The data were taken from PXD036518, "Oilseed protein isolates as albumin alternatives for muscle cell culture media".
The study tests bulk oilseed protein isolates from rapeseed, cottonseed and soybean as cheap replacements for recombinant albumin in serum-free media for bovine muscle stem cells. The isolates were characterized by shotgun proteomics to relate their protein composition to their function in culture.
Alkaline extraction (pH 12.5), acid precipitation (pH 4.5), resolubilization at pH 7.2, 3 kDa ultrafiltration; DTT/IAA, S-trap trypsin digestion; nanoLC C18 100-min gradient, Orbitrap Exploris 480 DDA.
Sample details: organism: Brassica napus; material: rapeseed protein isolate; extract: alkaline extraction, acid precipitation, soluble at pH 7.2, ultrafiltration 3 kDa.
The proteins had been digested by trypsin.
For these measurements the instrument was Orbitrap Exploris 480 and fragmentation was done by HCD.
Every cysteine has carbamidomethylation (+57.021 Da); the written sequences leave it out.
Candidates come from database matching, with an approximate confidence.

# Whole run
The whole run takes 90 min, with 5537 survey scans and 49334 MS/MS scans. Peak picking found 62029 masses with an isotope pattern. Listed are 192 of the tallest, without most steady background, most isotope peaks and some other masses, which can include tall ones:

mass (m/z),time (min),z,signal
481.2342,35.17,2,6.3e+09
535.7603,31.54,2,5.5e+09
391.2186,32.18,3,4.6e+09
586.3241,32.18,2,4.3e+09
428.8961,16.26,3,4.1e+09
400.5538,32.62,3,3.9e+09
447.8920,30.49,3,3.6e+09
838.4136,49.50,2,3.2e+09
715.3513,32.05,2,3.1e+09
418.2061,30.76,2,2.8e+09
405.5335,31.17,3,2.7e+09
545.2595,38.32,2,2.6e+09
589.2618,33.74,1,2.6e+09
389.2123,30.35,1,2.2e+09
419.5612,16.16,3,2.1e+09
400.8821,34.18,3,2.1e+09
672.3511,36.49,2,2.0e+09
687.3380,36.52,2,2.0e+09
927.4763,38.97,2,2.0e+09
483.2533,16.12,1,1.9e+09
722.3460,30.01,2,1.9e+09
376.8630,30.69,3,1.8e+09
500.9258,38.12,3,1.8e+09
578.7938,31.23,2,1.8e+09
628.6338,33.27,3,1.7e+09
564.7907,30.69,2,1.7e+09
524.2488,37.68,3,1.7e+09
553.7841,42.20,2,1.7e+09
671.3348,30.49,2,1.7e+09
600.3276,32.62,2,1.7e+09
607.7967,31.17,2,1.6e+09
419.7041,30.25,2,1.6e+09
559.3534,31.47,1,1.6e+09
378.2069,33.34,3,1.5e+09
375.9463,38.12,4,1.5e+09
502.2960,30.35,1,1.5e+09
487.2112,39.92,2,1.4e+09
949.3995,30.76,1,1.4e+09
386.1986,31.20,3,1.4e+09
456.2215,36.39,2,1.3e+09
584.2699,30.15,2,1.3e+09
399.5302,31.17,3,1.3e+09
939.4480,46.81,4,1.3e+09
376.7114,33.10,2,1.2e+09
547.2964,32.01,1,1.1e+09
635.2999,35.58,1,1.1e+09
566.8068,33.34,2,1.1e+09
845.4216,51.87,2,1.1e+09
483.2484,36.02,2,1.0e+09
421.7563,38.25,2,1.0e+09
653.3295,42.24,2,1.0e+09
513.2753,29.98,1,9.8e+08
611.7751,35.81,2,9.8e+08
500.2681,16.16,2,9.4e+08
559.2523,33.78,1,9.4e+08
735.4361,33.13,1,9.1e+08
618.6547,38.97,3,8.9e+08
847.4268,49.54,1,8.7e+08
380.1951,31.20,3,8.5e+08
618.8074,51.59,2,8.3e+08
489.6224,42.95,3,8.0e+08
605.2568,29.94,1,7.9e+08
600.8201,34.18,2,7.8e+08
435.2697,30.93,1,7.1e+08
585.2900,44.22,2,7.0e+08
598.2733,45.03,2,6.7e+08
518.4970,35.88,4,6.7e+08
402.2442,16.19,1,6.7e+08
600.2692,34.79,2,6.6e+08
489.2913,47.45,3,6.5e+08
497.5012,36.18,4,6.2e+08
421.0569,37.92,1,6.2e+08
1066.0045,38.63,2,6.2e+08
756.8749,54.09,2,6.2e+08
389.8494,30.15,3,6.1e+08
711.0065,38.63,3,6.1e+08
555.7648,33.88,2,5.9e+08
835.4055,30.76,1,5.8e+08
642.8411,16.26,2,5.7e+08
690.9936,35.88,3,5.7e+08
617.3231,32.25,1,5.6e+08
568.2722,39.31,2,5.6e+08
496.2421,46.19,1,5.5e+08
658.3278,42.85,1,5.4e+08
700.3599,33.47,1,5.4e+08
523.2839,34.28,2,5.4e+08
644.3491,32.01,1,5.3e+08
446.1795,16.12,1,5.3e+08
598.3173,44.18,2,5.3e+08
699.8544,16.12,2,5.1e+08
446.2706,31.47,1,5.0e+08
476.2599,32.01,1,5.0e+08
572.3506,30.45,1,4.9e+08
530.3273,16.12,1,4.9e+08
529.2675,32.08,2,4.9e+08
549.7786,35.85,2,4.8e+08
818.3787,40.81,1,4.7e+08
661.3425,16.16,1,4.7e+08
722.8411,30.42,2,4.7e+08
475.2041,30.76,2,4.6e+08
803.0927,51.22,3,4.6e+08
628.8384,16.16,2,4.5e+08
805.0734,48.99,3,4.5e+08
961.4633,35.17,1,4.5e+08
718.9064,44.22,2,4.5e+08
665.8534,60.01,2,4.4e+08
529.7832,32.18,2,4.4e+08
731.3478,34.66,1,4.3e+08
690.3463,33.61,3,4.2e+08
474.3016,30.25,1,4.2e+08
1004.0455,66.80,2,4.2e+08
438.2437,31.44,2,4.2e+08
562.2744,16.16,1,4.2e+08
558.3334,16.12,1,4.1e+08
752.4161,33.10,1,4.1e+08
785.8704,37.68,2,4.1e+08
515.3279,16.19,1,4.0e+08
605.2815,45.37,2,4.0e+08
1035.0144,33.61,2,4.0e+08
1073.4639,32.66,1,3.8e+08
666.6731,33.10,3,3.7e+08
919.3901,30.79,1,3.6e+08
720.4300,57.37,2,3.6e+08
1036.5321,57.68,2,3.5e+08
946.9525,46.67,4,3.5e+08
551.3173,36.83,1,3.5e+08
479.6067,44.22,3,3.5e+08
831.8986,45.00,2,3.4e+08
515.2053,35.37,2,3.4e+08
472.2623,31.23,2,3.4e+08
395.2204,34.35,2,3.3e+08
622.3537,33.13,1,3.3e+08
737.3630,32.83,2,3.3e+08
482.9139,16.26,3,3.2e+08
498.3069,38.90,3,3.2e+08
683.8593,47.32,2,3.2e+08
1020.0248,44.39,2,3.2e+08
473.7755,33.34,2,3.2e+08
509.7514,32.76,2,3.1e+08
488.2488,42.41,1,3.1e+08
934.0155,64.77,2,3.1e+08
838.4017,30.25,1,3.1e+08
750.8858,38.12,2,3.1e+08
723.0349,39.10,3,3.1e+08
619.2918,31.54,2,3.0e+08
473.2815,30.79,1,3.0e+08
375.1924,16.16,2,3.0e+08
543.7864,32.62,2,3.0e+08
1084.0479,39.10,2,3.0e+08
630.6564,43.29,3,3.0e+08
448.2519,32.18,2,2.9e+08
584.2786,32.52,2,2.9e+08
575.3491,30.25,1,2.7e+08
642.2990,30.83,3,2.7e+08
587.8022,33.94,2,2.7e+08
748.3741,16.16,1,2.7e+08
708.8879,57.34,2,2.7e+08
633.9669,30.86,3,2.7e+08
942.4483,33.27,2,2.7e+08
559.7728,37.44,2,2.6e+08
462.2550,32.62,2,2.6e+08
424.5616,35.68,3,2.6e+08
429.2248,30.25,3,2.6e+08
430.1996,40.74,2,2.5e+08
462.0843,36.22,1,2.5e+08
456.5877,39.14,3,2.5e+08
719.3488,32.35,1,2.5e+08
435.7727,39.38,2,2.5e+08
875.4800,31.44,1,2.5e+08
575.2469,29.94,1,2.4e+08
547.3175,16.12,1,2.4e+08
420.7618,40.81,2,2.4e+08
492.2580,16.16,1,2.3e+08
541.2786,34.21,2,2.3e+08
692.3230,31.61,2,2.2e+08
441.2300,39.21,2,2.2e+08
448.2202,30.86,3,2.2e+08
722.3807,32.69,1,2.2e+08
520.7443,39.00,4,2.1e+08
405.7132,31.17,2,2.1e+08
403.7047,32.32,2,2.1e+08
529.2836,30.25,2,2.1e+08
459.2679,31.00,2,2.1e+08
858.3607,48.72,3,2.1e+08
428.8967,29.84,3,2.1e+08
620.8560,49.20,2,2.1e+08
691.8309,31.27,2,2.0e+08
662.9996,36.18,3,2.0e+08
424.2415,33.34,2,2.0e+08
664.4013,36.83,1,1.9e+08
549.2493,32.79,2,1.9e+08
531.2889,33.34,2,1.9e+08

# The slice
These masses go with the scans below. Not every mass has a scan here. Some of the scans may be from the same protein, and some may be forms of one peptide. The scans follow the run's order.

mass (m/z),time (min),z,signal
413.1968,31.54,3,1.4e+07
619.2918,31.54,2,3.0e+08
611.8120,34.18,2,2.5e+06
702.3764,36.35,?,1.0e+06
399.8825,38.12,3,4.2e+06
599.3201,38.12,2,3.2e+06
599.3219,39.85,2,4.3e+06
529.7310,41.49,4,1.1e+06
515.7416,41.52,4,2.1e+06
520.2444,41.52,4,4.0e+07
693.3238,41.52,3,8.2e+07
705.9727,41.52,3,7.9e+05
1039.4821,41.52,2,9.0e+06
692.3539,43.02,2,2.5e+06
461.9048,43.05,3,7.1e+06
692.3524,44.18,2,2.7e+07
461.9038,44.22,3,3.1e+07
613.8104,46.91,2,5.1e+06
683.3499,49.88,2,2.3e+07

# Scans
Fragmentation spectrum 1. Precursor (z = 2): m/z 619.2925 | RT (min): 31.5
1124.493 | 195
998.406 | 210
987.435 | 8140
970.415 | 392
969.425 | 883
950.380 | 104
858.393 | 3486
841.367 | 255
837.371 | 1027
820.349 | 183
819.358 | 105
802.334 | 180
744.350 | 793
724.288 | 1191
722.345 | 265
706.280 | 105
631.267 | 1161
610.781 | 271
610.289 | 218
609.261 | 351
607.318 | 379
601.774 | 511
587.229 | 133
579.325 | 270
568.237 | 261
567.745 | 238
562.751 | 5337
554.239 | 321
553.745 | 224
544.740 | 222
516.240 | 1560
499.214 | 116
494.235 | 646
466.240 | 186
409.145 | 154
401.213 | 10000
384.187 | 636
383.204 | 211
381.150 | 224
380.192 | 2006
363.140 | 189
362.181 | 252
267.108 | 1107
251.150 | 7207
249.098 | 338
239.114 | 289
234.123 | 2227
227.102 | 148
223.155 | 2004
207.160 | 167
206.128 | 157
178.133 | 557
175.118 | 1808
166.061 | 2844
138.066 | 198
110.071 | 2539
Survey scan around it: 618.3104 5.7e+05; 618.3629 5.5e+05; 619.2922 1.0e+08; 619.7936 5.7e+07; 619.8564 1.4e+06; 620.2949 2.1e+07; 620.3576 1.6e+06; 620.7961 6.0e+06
Best hit: LHENIDDPER
Assignment confidence: fairly confident, 90%
Close rivals: IHENIDDPER - doubtful, 10%
Leucine and isoleucine cannot be told apart here.
Source protein: 11S globulin (BnaC08g43570D, A0A078FAN5)
Labelled peaks, assuming the first: 110.071 (immonium H) | 175.118 (y1) | 223.155 (a2) | 227.102 (internal-PE) | 239.114 (internal-HE-CO) | 249.098 (internal-HE-H2O) | 251.150 (b2) | 267.108 (internal-HE) | 362.181 (b3-H2O) | 363.140 (internal-HEN-H2O) | 380.192 (b3) | 381.150 (internal-HEN) | 383.204 (y3-H2O) | 384.187 (y3-NH3) | 401.213 (y3) | 466.240 (a4) | 494.235 (b4) | 499.214 (y4-NH3) | 516.240 (y4) | 553.745 (y9-H2O 2+) | 554.239 (y9-NH3 2+) | 562.751 (y9 2+) | 579.325 (a5) | 607.318 (b5) | 610.289 (parent-H2O 2+) | 610.781 (parent-NH3 2+) | 631.267 (y5) | 722.345 (b6) | 744.350 (y6) | 819.358 (b7-H2O) | 820.349 (b7-NH3) | 837.371 (b7) | 841.367 (y7-NH3) | 858.393 (y7) | 969.425 (y8-H2O) | 970.415 (y8-NH3) | 987.435 (y8) | 1124.493 (y9)

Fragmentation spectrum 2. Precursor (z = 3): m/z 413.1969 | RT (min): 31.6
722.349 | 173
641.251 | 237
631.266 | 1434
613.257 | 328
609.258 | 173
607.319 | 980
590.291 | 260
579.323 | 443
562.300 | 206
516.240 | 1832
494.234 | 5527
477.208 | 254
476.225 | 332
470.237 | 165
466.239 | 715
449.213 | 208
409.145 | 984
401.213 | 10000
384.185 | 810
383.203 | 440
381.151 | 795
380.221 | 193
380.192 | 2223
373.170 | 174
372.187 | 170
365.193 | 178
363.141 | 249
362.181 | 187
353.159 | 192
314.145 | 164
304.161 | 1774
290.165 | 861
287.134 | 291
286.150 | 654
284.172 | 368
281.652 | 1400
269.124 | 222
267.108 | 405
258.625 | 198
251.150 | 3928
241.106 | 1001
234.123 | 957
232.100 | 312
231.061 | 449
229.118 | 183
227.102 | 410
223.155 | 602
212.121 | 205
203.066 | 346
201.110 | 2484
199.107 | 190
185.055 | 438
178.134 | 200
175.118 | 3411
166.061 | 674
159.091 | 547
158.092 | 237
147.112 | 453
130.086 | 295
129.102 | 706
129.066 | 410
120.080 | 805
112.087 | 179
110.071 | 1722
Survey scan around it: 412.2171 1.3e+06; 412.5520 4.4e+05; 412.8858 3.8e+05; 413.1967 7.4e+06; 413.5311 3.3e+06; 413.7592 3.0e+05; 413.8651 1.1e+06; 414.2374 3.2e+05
Same neutral mass as scan 1, in a different charge state and at about the same time. The peaks in common include scan 1's b3, b4, b5, b6, y1, y3, y4 and y5.
Best hit: LHENIDDPER
Assignment confidence: fairly confident, 90%
Close rivals: IHENIDDPER - doubtful, 10%
Leucine and isoleucine cannot be told apart here.
Source protein: 11S globulin (BnaC08g43570D, A0A078FAN5)
Labelled peaks, assuming the first: 110.071 (immonium H) | 112.087 (immonium R-NH3) | 158.092 (y1-NH3) | 175.118 (y1) | 199.107 (internal-PE-CO) | 201.110 (y3 2+) | 203.066 (internal-DD-CO) | 223.155 (a2) | 227.102 (internal-PE) | 229.118 (internal-ID) | 231.061 (internal-DD) | 251.150 (b2) | 258.625 (y4 2+) | 267.108 (internal-HE) | 286.150 (y2-H2O) | 287.134 (y2-NH3) | 304.161 (y2) | 353.159 (b6-NH3 2+) | 362.181 (b3-H2O) | 363.141 (internal-HEN-H2O) | 380.192 (b3) | 381.151 (internal-HEN) | 383.203 (y3-H2O) | 384.185 (y3-NH3) | 401.213 (y3) | 466.239 (a4) | 476.225 (b4-H2O) | 477.208 (b4-NH3) | 494.234 (b4) | 516.240 (y4) | 579.323 (a5) | 590.291 (b5-NH3) | 607.319 (b5) | 613.257 (y5-H2O) | 631.266 (y5) | 722.349 (b6)

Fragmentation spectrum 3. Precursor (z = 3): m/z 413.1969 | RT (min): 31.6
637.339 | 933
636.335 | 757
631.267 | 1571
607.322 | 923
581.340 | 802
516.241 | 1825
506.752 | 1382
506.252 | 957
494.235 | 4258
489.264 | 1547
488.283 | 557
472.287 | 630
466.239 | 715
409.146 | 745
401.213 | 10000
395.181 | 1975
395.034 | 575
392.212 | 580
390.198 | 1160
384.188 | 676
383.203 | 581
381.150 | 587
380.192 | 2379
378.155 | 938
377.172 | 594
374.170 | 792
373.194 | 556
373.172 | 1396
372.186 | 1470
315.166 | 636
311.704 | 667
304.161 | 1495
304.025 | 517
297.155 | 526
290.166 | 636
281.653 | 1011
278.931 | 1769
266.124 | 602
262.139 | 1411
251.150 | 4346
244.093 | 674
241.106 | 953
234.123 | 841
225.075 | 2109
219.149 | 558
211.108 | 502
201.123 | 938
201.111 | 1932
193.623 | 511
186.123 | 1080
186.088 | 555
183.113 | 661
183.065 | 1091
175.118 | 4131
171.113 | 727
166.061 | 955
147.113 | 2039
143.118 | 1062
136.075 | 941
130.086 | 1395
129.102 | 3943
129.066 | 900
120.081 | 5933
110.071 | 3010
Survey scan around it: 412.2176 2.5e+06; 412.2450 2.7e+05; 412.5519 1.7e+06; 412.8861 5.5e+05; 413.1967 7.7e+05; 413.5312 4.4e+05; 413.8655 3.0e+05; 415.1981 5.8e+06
Same precursor as scan 2 and at about the same time. Recurring here: scan 2's b4, b5, y1, y2, y3, y3 2+, y4 and y5.
Best hit: LHENIDDPER
Assignment confidence: fairly confident, 90%
Close rivals: IHENIDDPER - doubtful, 10%
Leucine and isoleucine cannot be told apart here.
Source protein: 11S globulin (BnaC08g43570D, A0A078FAN5)
Labelled peaks, assuming the first: 110.071 (immonium H) | 175.118 (y1) | 201.111 (y3 2+) | 251.150 (b2) | 304.161 (y2) | 380.192 (b3) | 381.150 (internal-HEN) | 383.203 (y3-H2O) | 384.188 (y3-NH3) | 401.213 (y3) | 466.239 (a4) | 494.235 (b4) | 516.241 (y4) | 607.322 (b5) | 631.267 (y5)

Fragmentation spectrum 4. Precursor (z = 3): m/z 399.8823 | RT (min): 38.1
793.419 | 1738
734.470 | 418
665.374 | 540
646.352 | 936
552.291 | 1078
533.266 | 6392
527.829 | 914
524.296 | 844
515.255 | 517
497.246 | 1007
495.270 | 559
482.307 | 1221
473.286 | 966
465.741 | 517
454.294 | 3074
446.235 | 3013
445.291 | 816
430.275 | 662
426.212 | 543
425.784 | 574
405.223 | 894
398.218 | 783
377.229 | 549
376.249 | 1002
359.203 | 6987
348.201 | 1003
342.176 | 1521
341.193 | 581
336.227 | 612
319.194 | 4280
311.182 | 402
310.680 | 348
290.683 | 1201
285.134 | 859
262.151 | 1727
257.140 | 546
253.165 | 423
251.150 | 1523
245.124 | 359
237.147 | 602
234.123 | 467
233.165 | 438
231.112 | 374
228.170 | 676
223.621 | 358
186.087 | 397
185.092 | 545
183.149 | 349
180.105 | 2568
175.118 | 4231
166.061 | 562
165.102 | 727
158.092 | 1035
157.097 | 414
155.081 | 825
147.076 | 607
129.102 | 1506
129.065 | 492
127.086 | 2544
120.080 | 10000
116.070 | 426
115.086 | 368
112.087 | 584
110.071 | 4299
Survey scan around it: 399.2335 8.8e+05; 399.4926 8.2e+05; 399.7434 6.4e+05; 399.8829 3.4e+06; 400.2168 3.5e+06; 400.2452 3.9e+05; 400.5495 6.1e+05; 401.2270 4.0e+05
Best hit: GPLHFISSPSR
Assignment confidence: confident, 99%
Source protein: 11S globulin (BnaC08g43570D, A0A078FAN5)
Labelled peaks: 110.071 (immonium H) | 112.087 (immonium R-NH3) | 120.080 (immonium F) | 127.086 (a2) | 155.081 (b2) | 157.097 (internal-SP-CO) | 158.092 (y1-NH3) | 175.118 (y1) | 180.105 (y3 2+) | 185.092 (internal-SP) | 223.621 (y4 2+) | 245.124 (y2-NH3) | 251.150 (internal-LH) | 257.140 (internal-HF-CO) | 262.151 (y2) | 285.134 (internal-HF) | 341.193 (y3-H2O) | 342.176 (y3-NH3) | 348.201 (internal-PLH) | 359.203 (y3) | 377.229 (a4) | 398.218 (internal-LHF) | 405.223 (b4) | 446.235 (y4) | 465.741 (y8 2+) | 495.270 (internal-PLHF) | 515.255 (y5-H2O) | 524.296 (a5) | 533.266 (y5) | 552.291 (b5) | 646.352 (y6) | 665.374 (b6) | 793.419 (y7)

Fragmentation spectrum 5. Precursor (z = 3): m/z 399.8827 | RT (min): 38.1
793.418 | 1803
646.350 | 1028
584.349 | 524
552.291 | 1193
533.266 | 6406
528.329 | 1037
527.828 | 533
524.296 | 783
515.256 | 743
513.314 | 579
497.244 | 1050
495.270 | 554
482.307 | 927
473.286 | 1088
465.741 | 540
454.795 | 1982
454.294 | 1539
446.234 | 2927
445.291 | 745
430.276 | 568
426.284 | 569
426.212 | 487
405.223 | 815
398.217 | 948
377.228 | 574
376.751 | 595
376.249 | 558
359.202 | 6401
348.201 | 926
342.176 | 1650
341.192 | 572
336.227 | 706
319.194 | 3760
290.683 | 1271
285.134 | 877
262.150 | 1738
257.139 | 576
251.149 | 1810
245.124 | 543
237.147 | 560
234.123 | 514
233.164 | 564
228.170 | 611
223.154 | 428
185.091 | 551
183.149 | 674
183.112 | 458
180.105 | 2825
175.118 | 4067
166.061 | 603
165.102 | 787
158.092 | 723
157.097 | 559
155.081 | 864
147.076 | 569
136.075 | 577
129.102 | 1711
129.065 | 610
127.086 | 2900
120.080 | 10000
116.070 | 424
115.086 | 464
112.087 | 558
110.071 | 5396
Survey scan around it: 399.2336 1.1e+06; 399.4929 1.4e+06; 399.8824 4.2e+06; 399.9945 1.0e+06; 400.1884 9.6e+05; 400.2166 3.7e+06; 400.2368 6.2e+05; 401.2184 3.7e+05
Same precursor as scan 4 and at about the same time. Recurring here: scan 4's y2, y3, y3 2+, y4, y5, y6, y7 and y8 2+.
Best hit: GPLHFISSPSR
Assignment confidence: confident, 99%
Source protein: 11S globulin (BnaC08g43570D, A0A078FAN5)
Labelled peaks: 110.071 (immonium H) | 112.087 (immonium R-NH3) | 120.080 (immonium F) | 127.086 (a2) | 155.081 (b2) | 157.097 (internal-SP-CO) | 158.092 (y1-NH3) | 175.118 (y1) | 180.105 (y3 2+) | 185.091 (internal-SP) | 223.154 (internal-LH-CO) | 245.124 (y2-NH3) | 251.149 (internal-LH) | 257.139 (internal-HF-CO) | 262.150 (y2) | 285.134 (internal-HF) | 341.192 (y3-H2O) | 342.176 (y3-NH3) | 348.201 (internal-PLH) | 359.202 (y3) | 377.228 (a4) | 398.217 (internal-LHF) | 405.223 (b4) | 446.234 (y4) | 465.741 (y8 2+) | 495.270 (internal-PLHF) | 515.256 (y5-H2O) | 524.296 (a5) | 533.266 (y5) | 552.291 (b5) | 646.350 (y6) | 793.418 (y7)

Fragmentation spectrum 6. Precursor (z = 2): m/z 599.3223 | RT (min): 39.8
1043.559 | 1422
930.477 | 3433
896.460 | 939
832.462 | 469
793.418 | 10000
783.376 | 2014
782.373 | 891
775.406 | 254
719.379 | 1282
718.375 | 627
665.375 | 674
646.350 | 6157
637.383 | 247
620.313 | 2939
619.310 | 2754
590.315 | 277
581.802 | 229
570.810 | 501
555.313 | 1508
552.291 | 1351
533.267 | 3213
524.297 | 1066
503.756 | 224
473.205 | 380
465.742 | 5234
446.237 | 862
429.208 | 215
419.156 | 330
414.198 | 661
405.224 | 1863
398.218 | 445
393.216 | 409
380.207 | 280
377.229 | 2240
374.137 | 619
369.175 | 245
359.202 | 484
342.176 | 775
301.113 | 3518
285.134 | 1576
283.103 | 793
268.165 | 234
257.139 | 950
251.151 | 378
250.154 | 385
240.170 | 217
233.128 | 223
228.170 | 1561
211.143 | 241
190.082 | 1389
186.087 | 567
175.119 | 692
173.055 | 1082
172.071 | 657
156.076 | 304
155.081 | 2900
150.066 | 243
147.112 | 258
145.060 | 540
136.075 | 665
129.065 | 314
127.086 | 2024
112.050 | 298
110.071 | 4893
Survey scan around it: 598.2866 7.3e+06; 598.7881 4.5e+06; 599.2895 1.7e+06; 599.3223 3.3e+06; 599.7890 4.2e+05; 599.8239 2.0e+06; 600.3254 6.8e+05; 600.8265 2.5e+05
The same neutral mass as scan 5, in a different charge state, but 2 min later. Recurring here: that scan's b5, y1, y3, y4, y5, y6, y7 and y8 2+.
Best hit: GPLHFISSPSR
Assignment confidence: confident, 99%
Source protein: 11S globulin (BnaC08g43570D, A0A078FAN5)
Labelled peaks: 110.071 (immonium H) | 127.086 (a2) | 155.081 (b2) | 175.119 (y1) | 211.143 (internal-PL) | 240.170 (a3) | 250.154 (b3-H2O) | 251.151 (internal-LH) | 257.139 (internal-HF-CO) | 268.165 (b3) | 285.134 (internal-HF) | 342.176 (y3-NH3) | 359.202 (y3) | 377.229 (a4) | 398.218 (internal-LHF) | 405.224 (b4) | 429.208 (y4-NH3) | 446.237 (y4) | 465.742 (y8 2+) | 524.297 (a5) | 533.267 (y5) | 552.291 (b5) | 570.810 (y10 2+) | 590.315 (parent-H2O 2+) | 637.383 (a6) | 646.350 (y6) | 665.375 (b6) | 775.406 (y7-H2O) | 793.418 (y7) | 930.477 (y8) | 1043.559 (y9)

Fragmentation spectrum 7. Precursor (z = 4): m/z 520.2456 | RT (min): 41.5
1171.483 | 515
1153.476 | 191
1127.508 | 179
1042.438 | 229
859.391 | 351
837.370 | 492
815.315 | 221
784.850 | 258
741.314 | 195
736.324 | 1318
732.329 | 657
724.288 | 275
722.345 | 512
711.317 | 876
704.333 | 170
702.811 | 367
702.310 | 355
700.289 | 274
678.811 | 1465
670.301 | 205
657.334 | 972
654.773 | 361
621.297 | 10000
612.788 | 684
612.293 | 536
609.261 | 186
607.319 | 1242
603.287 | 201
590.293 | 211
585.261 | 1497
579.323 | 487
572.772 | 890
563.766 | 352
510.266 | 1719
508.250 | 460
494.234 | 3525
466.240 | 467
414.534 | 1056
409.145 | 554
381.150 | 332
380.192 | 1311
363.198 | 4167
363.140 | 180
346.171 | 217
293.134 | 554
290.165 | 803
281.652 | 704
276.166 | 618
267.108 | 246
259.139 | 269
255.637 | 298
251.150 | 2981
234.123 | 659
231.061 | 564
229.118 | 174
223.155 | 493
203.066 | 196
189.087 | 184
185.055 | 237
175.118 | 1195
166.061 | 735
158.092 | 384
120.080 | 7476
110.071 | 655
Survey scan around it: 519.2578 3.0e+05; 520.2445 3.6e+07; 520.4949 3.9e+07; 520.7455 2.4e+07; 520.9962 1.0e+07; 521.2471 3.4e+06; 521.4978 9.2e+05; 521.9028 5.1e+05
Compared with scan 1, this peptide measures about 840.38 Da heavier. Shared peaks include that scan's b2, b3, b4, b5, b6, b7 and y1.
Best hit: LHENIDDPERSDFFSTR
Assignment confidence: fairly confident, 90%
Close rivals: IHENIDDPERSDFFSTR - doubtful, 10%
Leucine and isoleucine cannot be told apart here.
Source protein: 11S globulin (BnaC08g43570D, A0A078FAN5)
Labelled peaks, assuming the first: 110.071 (immonium H) | 120.080 (immonium F) | 158.092 (y1-NH3) | 175.118 (y1) | 185.055 (internal-SD-H2O) | 189.087 (internal-ST) | 203.066 (internal-SD) | 223.155 (a2) | 229.118 (internal-ID) | 231.061 (internal-DD) | 251.150 (b2) | 255.637 (y4 2+) | 259.139 (y2-NH3) | 267.108 (internal-HE) | 276.166 (y2) | 346.171 (y3-NH3) | 363.140 (internal-HEN-H2O) | 363.198 (y3) | 380.192 (b3) | 381.150 (internal-HEN) | 414.534 (y10 3+) | 466.240 (a4) | 494.234 (b4) | 508.250 (y8 2+) | 510.266 (y4) | 563.766 (y9-H2O 2+) | 572.772 (y9 2+) | 579.323 (a5) | 585.261 (internal-PERSD) | 590.293 (b5-NH3) | 607.319 (b5) | 612.293 (y10-H2O 2+) | 612.788 (y10-NH3 2+) | 621.297 (y10 2+) | 657.334 (y5) | 670.301 (y11-NH3 2+) | 678.811 (y11 2+) | 702.310 (b12-H2O 2+) | 702.811 (b12-H2O 2+ 13C) | 704.333 (b6-H2O) | 711.317 (b12 2+) | 722.345 (b6) | 732.329 (internal-PERSDF) | 736.324 (y12 2+) | 784.850 (b13 2+) | 837.370 (b7) | 859.391 (y7) | 1127.508 (y9-NH3)

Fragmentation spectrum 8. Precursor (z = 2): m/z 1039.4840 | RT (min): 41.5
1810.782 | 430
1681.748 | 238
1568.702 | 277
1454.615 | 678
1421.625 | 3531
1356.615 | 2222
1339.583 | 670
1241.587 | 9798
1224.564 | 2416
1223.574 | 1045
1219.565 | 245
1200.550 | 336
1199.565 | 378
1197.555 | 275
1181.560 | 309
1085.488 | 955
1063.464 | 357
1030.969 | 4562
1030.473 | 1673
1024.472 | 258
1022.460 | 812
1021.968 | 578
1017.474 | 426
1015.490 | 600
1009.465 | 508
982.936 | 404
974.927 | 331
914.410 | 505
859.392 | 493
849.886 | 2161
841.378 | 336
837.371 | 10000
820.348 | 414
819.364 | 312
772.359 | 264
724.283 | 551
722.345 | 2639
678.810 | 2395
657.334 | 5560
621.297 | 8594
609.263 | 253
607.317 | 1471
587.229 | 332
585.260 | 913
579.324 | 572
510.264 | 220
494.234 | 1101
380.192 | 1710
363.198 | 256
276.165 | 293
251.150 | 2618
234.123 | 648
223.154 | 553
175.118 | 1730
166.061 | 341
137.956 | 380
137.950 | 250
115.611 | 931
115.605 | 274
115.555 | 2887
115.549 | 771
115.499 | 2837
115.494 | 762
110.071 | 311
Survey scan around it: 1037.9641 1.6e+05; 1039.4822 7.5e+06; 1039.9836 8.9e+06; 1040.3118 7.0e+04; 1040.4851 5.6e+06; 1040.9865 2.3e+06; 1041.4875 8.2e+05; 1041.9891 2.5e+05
The same neutral mass as scan 7, at another charge and at about the same time. Recurring here: scan 7's y1, y2, y3, y4, y5, y7, y10 2+ and y11 2+.
Best hit: LHENIDDPERSDFFSTR
Assignment confidence: fairly confident, 90%
Close rivals: IHENIDDPERSDFFSTR - doubtful, 10%
Leucine and isoleucine cannot be told apart here.
Source protein: 11S globulin (BnaC08g43570D, A0A078FAN5)
Labelled peaks, assuming the first: 110.071 (immonium H) | 175.118 (y1) | 223.154 (a2) | 251.150 (b2) | 276.165 (y2) | 363.198 (y3) | 380.192 (b3) | 494.234 (b4) | 510.264 (y4) | 579.324 (a5) | 585.260 (internal-PERSD) | 607.317 (b5) | 621.297 (y10 2+) | 657.334 (y5) | 678.810 (y11 2+) | 722.345 (b6) | 772.359 (y6) | 819.364 (b7-H2O) | 820.348 (b7-NH3) | 837.371 (b7) | 841.378 (y7-H2O) | 849.886 (y14 2+) | 859.392 (y7) | 914.410 (y15 2+) | 982.936 (y16 2+) | 1015.490 (y8) | 1030.473 (parent-H2O 2+) | 1030.969 (parent-NH3 2+) | 1063.464 (b9) | 1219.565 (b10) | 1223.574 (y10-H2O) | 1224.564 (y10-NH3) | 1241.587 (y10) | 1339.583 (y11-NH3) | 1356.615 (y11) | 1421.625 (b12) | 1454.615 (y12-NH3) | 1568.702 (b13) | 1681.748 (y14-NH3) | 1810.782 (y15-NH3)

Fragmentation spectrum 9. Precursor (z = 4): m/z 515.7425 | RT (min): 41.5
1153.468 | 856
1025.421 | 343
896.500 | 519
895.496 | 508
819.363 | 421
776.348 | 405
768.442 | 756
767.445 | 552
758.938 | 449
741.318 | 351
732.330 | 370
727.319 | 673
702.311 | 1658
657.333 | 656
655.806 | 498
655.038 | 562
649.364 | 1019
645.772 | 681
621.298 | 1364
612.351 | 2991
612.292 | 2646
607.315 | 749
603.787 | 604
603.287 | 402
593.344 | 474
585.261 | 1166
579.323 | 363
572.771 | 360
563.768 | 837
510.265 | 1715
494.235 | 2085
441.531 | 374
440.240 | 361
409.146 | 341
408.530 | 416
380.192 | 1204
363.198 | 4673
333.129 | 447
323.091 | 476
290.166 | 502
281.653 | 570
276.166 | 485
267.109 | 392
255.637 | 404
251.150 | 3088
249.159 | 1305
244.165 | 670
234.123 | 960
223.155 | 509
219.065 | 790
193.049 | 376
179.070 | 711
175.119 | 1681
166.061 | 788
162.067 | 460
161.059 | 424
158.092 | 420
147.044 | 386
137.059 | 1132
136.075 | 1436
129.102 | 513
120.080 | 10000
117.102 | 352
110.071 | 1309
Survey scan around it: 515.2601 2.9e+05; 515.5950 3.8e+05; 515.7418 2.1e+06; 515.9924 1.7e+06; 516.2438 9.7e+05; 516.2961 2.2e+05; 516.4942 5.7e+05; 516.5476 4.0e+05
Best hit: LHENIDD[Dehydrated]PERSDFFSTR
Assignment confidence: doubtful, 30%
Close rivals: LHENID[Dehydrated]DPERSDFFSTR - doubtful, 30%; LHENIDDPERS[Dehydrated]DFFSTR - doubtful, 15%; LHENIDDPERSD[Dehydrated]FFSTR - doubtful, 10%
The site of the modification is ambiguous.
Source protein: 11S globulin (BnaC08g43570D, A0A078FAN5), if the peptide is right
Labelled peaks, assuming the first: 110.071 (immonium H) | 120.080 (immonium F) | 158.092 (y1-NH3) | 175.119 (y1) | 223.155 (a2) | 251.150 (b2) | 255.637 (y4 2+) | 267.109 (internal-HE) | 276.166 (y2) | 363.198 (y3) | 380.192 (b3) | 494.235 (b4) | 510.265 (y4) | 563.768 (y9-H2O 2+) | 572.771 (y9 2+) | 579.323 (a5) | 585.261 (internal-PERSD) | 607.315 (b5) | 612.292 (y10-H2O 2+) | 621.298 (y10 2+) | 657.333 (y5) | 702.311 (b12 2+) | 727.319 (y12 2+) | 732.330 (internal-PERSDF) | 819.363 (b7)

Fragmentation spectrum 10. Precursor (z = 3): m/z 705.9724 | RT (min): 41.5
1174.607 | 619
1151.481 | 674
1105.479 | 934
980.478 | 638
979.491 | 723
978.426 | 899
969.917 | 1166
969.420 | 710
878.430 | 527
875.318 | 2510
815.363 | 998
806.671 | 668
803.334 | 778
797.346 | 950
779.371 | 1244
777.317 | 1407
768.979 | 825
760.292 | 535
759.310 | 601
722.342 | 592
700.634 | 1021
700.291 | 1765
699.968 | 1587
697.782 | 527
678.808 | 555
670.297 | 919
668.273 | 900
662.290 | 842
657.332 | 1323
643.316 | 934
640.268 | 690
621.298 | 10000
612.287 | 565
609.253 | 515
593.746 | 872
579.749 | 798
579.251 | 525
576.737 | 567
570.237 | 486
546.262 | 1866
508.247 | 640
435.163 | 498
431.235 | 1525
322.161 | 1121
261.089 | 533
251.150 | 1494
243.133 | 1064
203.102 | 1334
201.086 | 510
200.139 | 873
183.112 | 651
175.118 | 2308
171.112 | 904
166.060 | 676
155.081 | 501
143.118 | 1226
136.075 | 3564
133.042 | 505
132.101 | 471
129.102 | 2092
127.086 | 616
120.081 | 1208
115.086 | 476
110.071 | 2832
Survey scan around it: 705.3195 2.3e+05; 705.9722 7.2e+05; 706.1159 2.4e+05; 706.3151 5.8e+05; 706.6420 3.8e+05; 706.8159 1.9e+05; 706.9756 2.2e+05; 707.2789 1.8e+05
Best hit: LHENIDDPERSDFFSTR with a calcium ion in place of two protons (+37.947 Da) (unlocalised)
Assignment confidence: doubtful, 35%
Source protein: 11S globulin (BnaC08g43570D, A0A078FAN5), if the peptide is right
Labelled peaks: 110.071 (immonium H) | 120.081 (immonium F) | 175.118 (y1) | 251.150 (b2) | 508.247 (y8 2+) | 612.287 (y10-H2O 2+) | 621.298 (y10 2+) | 657.332 (y5) | 668.273 (y16 3+) | 697.782 (y11 2+) | 699.968 (parent-H2O 3+) | 700.291 (parent-NH3 3+) | 722.342 (b6) | 803.334 (y13-NH3 2+) | 875.318 (b7)

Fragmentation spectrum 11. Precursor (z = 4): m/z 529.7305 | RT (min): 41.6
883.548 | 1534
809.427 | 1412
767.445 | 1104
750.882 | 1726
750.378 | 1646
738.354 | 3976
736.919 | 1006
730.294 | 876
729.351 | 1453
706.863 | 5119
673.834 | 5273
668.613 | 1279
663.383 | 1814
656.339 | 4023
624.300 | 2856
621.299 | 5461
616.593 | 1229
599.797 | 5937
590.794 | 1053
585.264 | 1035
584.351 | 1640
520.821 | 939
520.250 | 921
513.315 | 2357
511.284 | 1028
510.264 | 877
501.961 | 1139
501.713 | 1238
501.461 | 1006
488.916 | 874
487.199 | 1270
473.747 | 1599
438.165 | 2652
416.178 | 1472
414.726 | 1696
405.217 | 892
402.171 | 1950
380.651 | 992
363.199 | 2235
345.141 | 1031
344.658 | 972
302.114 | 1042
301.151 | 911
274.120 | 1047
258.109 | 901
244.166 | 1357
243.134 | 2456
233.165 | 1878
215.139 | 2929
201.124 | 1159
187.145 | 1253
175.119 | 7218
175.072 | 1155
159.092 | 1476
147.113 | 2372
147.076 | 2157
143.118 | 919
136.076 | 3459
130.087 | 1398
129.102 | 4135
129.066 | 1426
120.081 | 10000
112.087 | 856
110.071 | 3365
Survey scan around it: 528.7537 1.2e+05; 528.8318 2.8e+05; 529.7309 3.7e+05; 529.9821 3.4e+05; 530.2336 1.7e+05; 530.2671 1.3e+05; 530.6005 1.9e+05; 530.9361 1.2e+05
Best hit: LHENIDDPERSDFFSTR and a calcium ion in place of two protons (+37.947 Da), position not fixed by the fragments
Assignment confidence: doubtful, 35%
Source protein: 11S globulin (BnaC08g43570D, A0A078FAN5), if the peptide is right
Labelled peaks: 110.071 (immonium H) | 112.087 (immonium R-NH3) | 120.081 (immonium F) | 175.119 (y1) | 363.199 (y3) | 380.651 (b6 2+) | 438.165 (b7 2+) | 487.199 (b12 3+) | 501.461 (y16 4+) | 501.713 (y16 4+ 13C) | 501.961 (y16 4+ 13C2) | 510.264 (y4) | 585.264 (internal-PERSD) | 621.299 (y10 2+) | 730.294 (b12 2+)

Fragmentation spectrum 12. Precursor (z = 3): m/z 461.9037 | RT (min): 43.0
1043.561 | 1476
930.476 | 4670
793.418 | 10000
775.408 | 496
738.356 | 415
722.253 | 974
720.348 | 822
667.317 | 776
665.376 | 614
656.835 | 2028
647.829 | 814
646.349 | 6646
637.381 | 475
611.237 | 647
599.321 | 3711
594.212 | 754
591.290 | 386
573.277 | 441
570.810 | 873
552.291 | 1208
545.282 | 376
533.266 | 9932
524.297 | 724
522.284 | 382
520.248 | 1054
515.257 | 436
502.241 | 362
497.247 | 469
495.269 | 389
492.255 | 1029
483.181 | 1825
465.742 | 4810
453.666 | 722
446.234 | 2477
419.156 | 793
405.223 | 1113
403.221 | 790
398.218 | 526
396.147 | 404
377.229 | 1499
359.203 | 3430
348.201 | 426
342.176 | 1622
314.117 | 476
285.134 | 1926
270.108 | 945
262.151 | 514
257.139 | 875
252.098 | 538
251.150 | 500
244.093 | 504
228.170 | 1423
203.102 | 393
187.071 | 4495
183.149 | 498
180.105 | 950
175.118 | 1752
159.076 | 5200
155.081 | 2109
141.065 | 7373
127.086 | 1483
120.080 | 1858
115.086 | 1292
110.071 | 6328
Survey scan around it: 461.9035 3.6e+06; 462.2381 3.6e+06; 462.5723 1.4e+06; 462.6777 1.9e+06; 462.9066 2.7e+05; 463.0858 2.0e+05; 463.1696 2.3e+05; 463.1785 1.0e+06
Compared with scan 6, the neutral mass is about 186.06 Da heavier. The peaks in common include scan 6's y4, y5, y6, y7, y8, y8 2+, y9 and y10 2+. Shifted by that mass: that scan's b4 to 591.290 (b6 here), b5 to 738.356 (b7 here).
Best hit: AN[Deamidated]GPLHFISSPSR
Assignment confidence: confident, 99%
Source protein: 11S globulin (BnaC08g43570D, A0A078FAN5)
Labelled peaks: 110.071 (immonium H) | 120.080 (immonium F) | 127.086 (internal-GP-CO) | 155.081 (internal-GP) | 159.076 (a2) | 175.118 (y1) | 180.105 (y3 2+) | 187.071 (b2) | 244.093 (b3) | 251.150 (internal-LH) | 257.139 (internal-HF-CO) | 262.151 (y2) | 270.108 (internal-N[Deamidated]GP) | 285.134 (internal-HF) | 342.176 (y3-NH3) | 348.201 (internal-PLH) | 359.203 (y3) | 398.218 (internal-LHF) | 405.223 (internal-GPLH) | 446.234 (y4) | 465.742 (y8 2+) | 495.269 (internal-PLHF) | 515.257 (y5-H2O) | 522.284 (y9 2+) | 533.266 (y5) | 570.810 (y10 2+) | 573.277 (b6-H2O) | 591.290 (b6) | 599.321 (y11 2+) | 646.349 (y6) | 647.829 (y12-H2O 2+) | 656.835 (y12 2+) | 720.348 (b7-H2O) | 738.356 (b7) | 775.408 (y7-H2O) | 793.418 (y7) | 930.476 (y8) | 1043.561 (y9)

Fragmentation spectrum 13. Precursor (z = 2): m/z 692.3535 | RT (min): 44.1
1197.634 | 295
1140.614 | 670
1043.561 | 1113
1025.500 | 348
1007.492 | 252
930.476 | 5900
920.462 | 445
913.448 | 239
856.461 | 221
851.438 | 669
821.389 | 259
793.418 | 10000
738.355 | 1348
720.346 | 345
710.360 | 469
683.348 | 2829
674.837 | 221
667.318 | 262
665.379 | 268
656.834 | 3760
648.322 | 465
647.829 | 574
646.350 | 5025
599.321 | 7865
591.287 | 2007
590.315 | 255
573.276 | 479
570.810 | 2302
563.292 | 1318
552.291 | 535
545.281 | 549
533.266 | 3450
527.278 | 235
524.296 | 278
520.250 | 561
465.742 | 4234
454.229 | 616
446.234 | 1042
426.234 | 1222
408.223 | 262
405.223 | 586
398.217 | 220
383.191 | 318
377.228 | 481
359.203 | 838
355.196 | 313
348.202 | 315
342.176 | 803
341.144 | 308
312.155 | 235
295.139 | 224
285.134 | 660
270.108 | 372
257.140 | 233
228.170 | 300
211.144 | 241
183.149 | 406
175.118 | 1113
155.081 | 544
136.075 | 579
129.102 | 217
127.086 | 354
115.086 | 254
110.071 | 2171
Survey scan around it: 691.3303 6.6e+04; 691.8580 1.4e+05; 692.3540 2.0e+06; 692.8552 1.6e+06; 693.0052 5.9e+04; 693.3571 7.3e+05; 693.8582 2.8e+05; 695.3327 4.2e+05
The same neutral mass as scan 12, in a different charge state. The peaks in common include scan 12's y6, y7, y8, y8 2+, y9, y10 2+, y11 2+ and y12 2+.
Best hit: AN[Deamidated]GPLHFISSPSR
Assignment confidence: confident, 99%
Source protein: 11S globulin (BnaC08g43570D, A0A078FAN5)
Labelled peaks: 110.071 (immonium H) | 127.086 (internal-GP-CO) | 155.081 (internal-GP) | 175.118 (y1) | 183.149 (internal-PL-CO) | 211.144 (internal-PL) | 257.140 (internal-HF-CO) | 270.108 (internal-N[Deamidated]GP) | 285.134 (internal-HF) | 341.144 (b4) | 342.176 (y3-NH3) | 348.202 (internal-PLH) | 359.203 (y3) | 383.191 (internal-N[Deamidated]GPL) | 398.217 (internal-LHF) | 405.223 (internal-GPLH) | 426.234 (a5) | 446.234 (y4) | 454.229 (b5) | 465.742 (y8 2+) | 533.266 (y5) | 563.292 (a6) | 570.810 (y10 2+) | 573.276 (b6-H2O) | 590.315 (y11-H2O 2+) | 591.287 (b6) | 599.321 (y11 2+) | 646.350 (y6) | 647.829 (y12-H2O 2+) | 648.322 (y12-NH3 2+) | 656.834 (y12 2+) | 683.348 (parent-H2O 2+) | 710.360 (a7) | 720.346 (b7-H2O) | 738.355 (b7) | 793.418 (y7) | 851.438 (b8) | 913.448 (y8-NH3) | 920.462 (b9-H2O) | 930.476 (y8) | 1007.492 (b10-H2O) | 1025.500 (b10) | 1043.561 (y9) | 1140.614 (y10) | 1197.634 (y11)

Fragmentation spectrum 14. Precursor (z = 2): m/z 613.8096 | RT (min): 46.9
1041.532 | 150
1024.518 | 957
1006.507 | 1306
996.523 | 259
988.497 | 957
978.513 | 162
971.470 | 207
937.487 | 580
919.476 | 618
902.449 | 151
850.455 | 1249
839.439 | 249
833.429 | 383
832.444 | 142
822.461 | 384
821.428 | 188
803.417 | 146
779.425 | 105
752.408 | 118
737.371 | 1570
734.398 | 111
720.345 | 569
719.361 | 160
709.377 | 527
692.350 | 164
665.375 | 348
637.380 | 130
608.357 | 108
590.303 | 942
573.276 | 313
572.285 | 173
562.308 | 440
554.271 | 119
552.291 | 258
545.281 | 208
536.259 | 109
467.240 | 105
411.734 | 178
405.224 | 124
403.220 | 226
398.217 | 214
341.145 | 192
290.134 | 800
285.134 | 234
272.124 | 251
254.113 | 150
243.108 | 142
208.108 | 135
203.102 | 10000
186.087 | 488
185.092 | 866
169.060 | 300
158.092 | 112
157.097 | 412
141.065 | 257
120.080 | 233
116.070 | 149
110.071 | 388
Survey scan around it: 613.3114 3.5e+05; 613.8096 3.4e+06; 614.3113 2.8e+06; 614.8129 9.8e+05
Best hit: ANGPLHFISSPS
Assignment confidence: confident, 99%
Source protein: 11S globulin (BnaC08g43570D, A0A078FAN5)
Labelled peaks: 110.071 (immonium H) | 120.080 (immonium F) | 158.092 (a2) | 169.060 (b2-NH3) | 185.092 (y2-H2O) | 186.087 (b2) | 203.102 (y2) | 243.108 (b3) | 272.124 (y3-H2O) | 285.134 (internal-HF) | 290.134 (y3) | 398.217 (internal-LHF) | 405.224 (internal-GPLH) | 562.308 (a6) | 573.276 (b6-NH3) | 590.303 (b6) | 608.357 (internal-PLHFI) | 709.377 (a7) | 719.361 (b7-H2O) | 720.345 (b7-NH3) | 737.371 (b7) | 822.461 (a8) | 832.444 (b8-H2O) | 833.429 (b8-NH3) | 850.455 (b8) | 919.476 (b9-H2O) | 937.487 (b9) | 996.523 (a10) | 1006.507 (b10-H2O) | 1024.518 (b10) | 1041.532 (y10)

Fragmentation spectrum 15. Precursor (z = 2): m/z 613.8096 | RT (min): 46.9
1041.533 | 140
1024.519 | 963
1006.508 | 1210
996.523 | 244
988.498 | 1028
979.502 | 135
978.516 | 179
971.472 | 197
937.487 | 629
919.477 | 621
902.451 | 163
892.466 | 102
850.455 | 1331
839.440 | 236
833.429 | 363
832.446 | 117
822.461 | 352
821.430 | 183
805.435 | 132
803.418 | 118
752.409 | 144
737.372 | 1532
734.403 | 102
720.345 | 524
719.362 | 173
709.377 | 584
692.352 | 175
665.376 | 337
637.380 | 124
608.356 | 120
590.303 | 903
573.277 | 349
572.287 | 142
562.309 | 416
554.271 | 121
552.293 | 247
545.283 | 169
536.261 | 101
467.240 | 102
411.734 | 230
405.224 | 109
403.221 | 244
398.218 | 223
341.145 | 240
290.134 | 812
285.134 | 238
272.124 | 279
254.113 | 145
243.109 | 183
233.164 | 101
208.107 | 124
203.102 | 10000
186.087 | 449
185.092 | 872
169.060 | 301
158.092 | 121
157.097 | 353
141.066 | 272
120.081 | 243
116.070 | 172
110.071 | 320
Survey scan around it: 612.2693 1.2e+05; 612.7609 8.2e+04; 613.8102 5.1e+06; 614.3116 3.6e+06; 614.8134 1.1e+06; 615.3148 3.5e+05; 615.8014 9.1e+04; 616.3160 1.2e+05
The same precursor as scan 14 and at about the same time. Shared peaks include that scan's b6, b7, b8, b9, b10, y2, y3 and y10.
Best hit: ANGPLHFISSPS
Assignment confidence: confident, 99%
Source protein: 11S globulin (BnaC08g43570D, A0A078FAN5)
Labelled peaks: 110.071 (immonium H) | 120.081 (immonium F) | 158.092 (a2) | 169.060 (b2-NH3) | 185.092 (y2-H2O) | 186.087 (b2) | 203.102 (y2) | 243.109 (b3) | 272.124 (y3-H2O) | 285.134 (internal-HF) | 290.134 (y3) | 398.218 (internal-LHF) | 405.224 (internal-GPLH) | 562.309 (a6) | 572.287 (b6-H2O) | 573.277 (b6-NH3) | 590.303 (b6) | 608.356 (internal-PLHFI) | 709.377 (a7) | 719.362 (b7-H2O) | 720.345 (b7-NH3) | 737.372 (b7) | 822.461 (a8) | 832.446 (b8-H2O) | 833.429 (b8-NH3) | 850.455 (b8) | 919.477 (b9-H2O) | 937.487 (b9) | 996.523 (a10) | 1006.508 (b10-H2O) | 1024.519 (b10) | 1041.533 (y10)

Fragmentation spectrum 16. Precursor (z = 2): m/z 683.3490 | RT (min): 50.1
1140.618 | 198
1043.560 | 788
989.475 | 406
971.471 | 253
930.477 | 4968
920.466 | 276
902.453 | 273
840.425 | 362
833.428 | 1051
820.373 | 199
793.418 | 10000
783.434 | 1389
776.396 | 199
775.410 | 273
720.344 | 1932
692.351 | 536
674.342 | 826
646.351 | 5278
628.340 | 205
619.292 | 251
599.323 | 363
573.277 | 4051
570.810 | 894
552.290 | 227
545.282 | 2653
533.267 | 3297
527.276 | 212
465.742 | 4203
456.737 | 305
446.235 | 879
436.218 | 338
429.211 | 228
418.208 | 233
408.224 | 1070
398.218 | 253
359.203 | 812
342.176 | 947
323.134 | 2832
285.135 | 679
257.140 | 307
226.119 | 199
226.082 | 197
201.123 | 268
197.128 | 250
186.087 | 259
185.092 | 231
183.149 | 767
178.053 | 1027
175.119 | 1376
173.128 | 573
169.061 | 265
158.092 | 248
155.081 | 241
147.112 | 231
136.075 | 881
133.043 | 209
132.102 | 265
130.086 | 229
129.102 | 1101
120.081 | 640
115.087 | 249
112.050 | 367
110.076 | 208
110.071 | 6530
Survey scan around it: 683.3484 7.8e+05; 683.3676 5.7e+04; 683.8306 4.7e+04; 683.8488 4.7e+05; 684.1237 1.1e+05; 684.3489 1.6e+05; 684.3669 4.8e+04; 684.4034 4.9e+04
Against scan 12, this peptide measures about 18.01 Da lighter. Recurring here: scan 12's y5, y6, y7, y8, y8 2+, y9, y10 2+ and y11 2+. Moved by the same mass: scan 12's b2 to 169.061, b3 to 226.082, b6 to 573.277, b7 to 720.344.
Best hit: AN[Ammonia-loss]GPLHFISSPSR
Assignment confidence: leaning, 75%
Source protein: 11S globulin (BnaC08g43570D, A0A078FAN5), if the peptide is right
Labelled peaks: 110.071 (immonium H) | 120.081 (immonium F) | 155.081 (internal-GP) | 158.092 (y1-NH3) | 169.061 (b2) | 173.128 (internal-IS-CO) | 175.119 (y1) | 185.092 (internal-SP) | 201.123 (internal-IS) | 226.082 (b3) | 257.140 (internal-HF-CO) | 285.135 (internal-HF) | 323.134 (b4) | 342.176 (y3-NH3) | 359.203 (y3) | 398.218 (internal-LHF) | 408.224 (a5) | 418.208 (b5-H2O) | 429.211 (y4-NH3) | 436.218 (b5) | 446.235 (y4) | 456.737 (y8-H2O 2+) | 465.742 (y8 2+) | 533.267 (y5) | 545.282 (a6) | 570.810 (y10 2+) | 573.277 (b6) | 599.323 (y11 2+) | 628.340 (y6-H2O) | 646.351 (y6) | 674.342 (parent-H2O 2+) | 692.351 (a7) | 720.344 (b7) | 775.410 (y7-H2O) | 776.396 (y7-NH3) | 793.418 (y7) | 833.428 (b8) | 902.453 (b9-H2O) | 920.466 (b9) | 930.477 (y8) | 989.475 (b10-H2O) | 1043.560 (y9) | 1140.618 (y10)

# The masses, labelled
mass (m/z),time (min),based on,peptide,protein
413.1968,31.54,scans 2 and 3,LHENIDDPER,11S globulin (A0A078FAN5)
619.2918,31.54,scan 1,LHENIDDPER,11S globulin (A0A078FAN5)
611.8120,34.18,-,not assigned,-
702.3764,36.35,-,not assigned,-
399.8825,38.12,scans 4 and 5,GPLHFISSPSR,11S globulin (A0A078FAN5)
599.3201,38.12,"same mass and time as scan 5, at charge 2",GPLHFISSPSR,11S globulin (A0A078FAN5)
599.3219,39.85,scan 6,GPLHFISSPSR,11S globulin (A0A078FAN5)
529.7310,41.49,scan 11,LHENIDDPERSDFFSTR with a calcium ion in place of two protons (+37.947 Da) (unlocalised) (only a guess),"11S globulin (A0A078FAN5), if the peptide is right"
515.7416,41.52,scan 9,LHENIDD[Dehydrated]PERSDFFSTR (only a guess),"11S globulin (A0A078FAN5), if the peptide is right"
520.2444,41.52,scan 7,LHENIDDPERSDFFSTR,11S globulin (A0A078FAN5)
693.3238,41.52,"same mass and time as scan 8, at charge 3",LHENIDDPERSDFFSTR,11S globulin (A0A078FAN5)
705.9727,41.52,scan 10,LHENIDDPERSDFFSTR with a calcium ion in place of two protons (+37.947 Da) (unlocalised) (only a guess),"11S globulin (A0A078FAN5), if the peptide is right"
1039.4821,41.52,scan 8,LHENIDDPERSDFFSTR,11S globulin (A0A078FAN5)
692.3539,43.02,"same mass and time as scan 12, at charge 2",AN[Deamidated]GPLHFISSPSR,11S globulin (A0A078FAN5)
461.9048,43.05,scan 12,AN[Deamidated]GPLHFISSPSR,11S globulin (A0A078FAN5)
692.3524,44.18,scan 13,AN[Deamidated]GPLHFISSPSR,11S globulin (A0A078FAN5)
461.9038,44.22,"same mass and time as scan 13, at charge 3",AN[Deamidated]GPLHFISSPSR,11S globulin (A0A078FAN5)
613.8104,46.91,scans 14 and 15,ANGPLHFISSPS,11S globulin (A0A078FAN5)
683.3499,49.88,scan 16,AN[Ammonia-loss]GPLHFISSPSR (uncertain),"11S globulin (A0A078FAN5), if the peptide is right"

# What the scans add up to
- Scans 1, 2, 3, 4, 5, 6, 7, 8, 12, 13, 14 and 15: 5 peptides of 11S globulin (BnaC08g43570D, A0A078FAN5). These scans cover residues 246-258 and 278-294 of its 446 residues. Scans 9, 10, 11 and 16 may belong here too.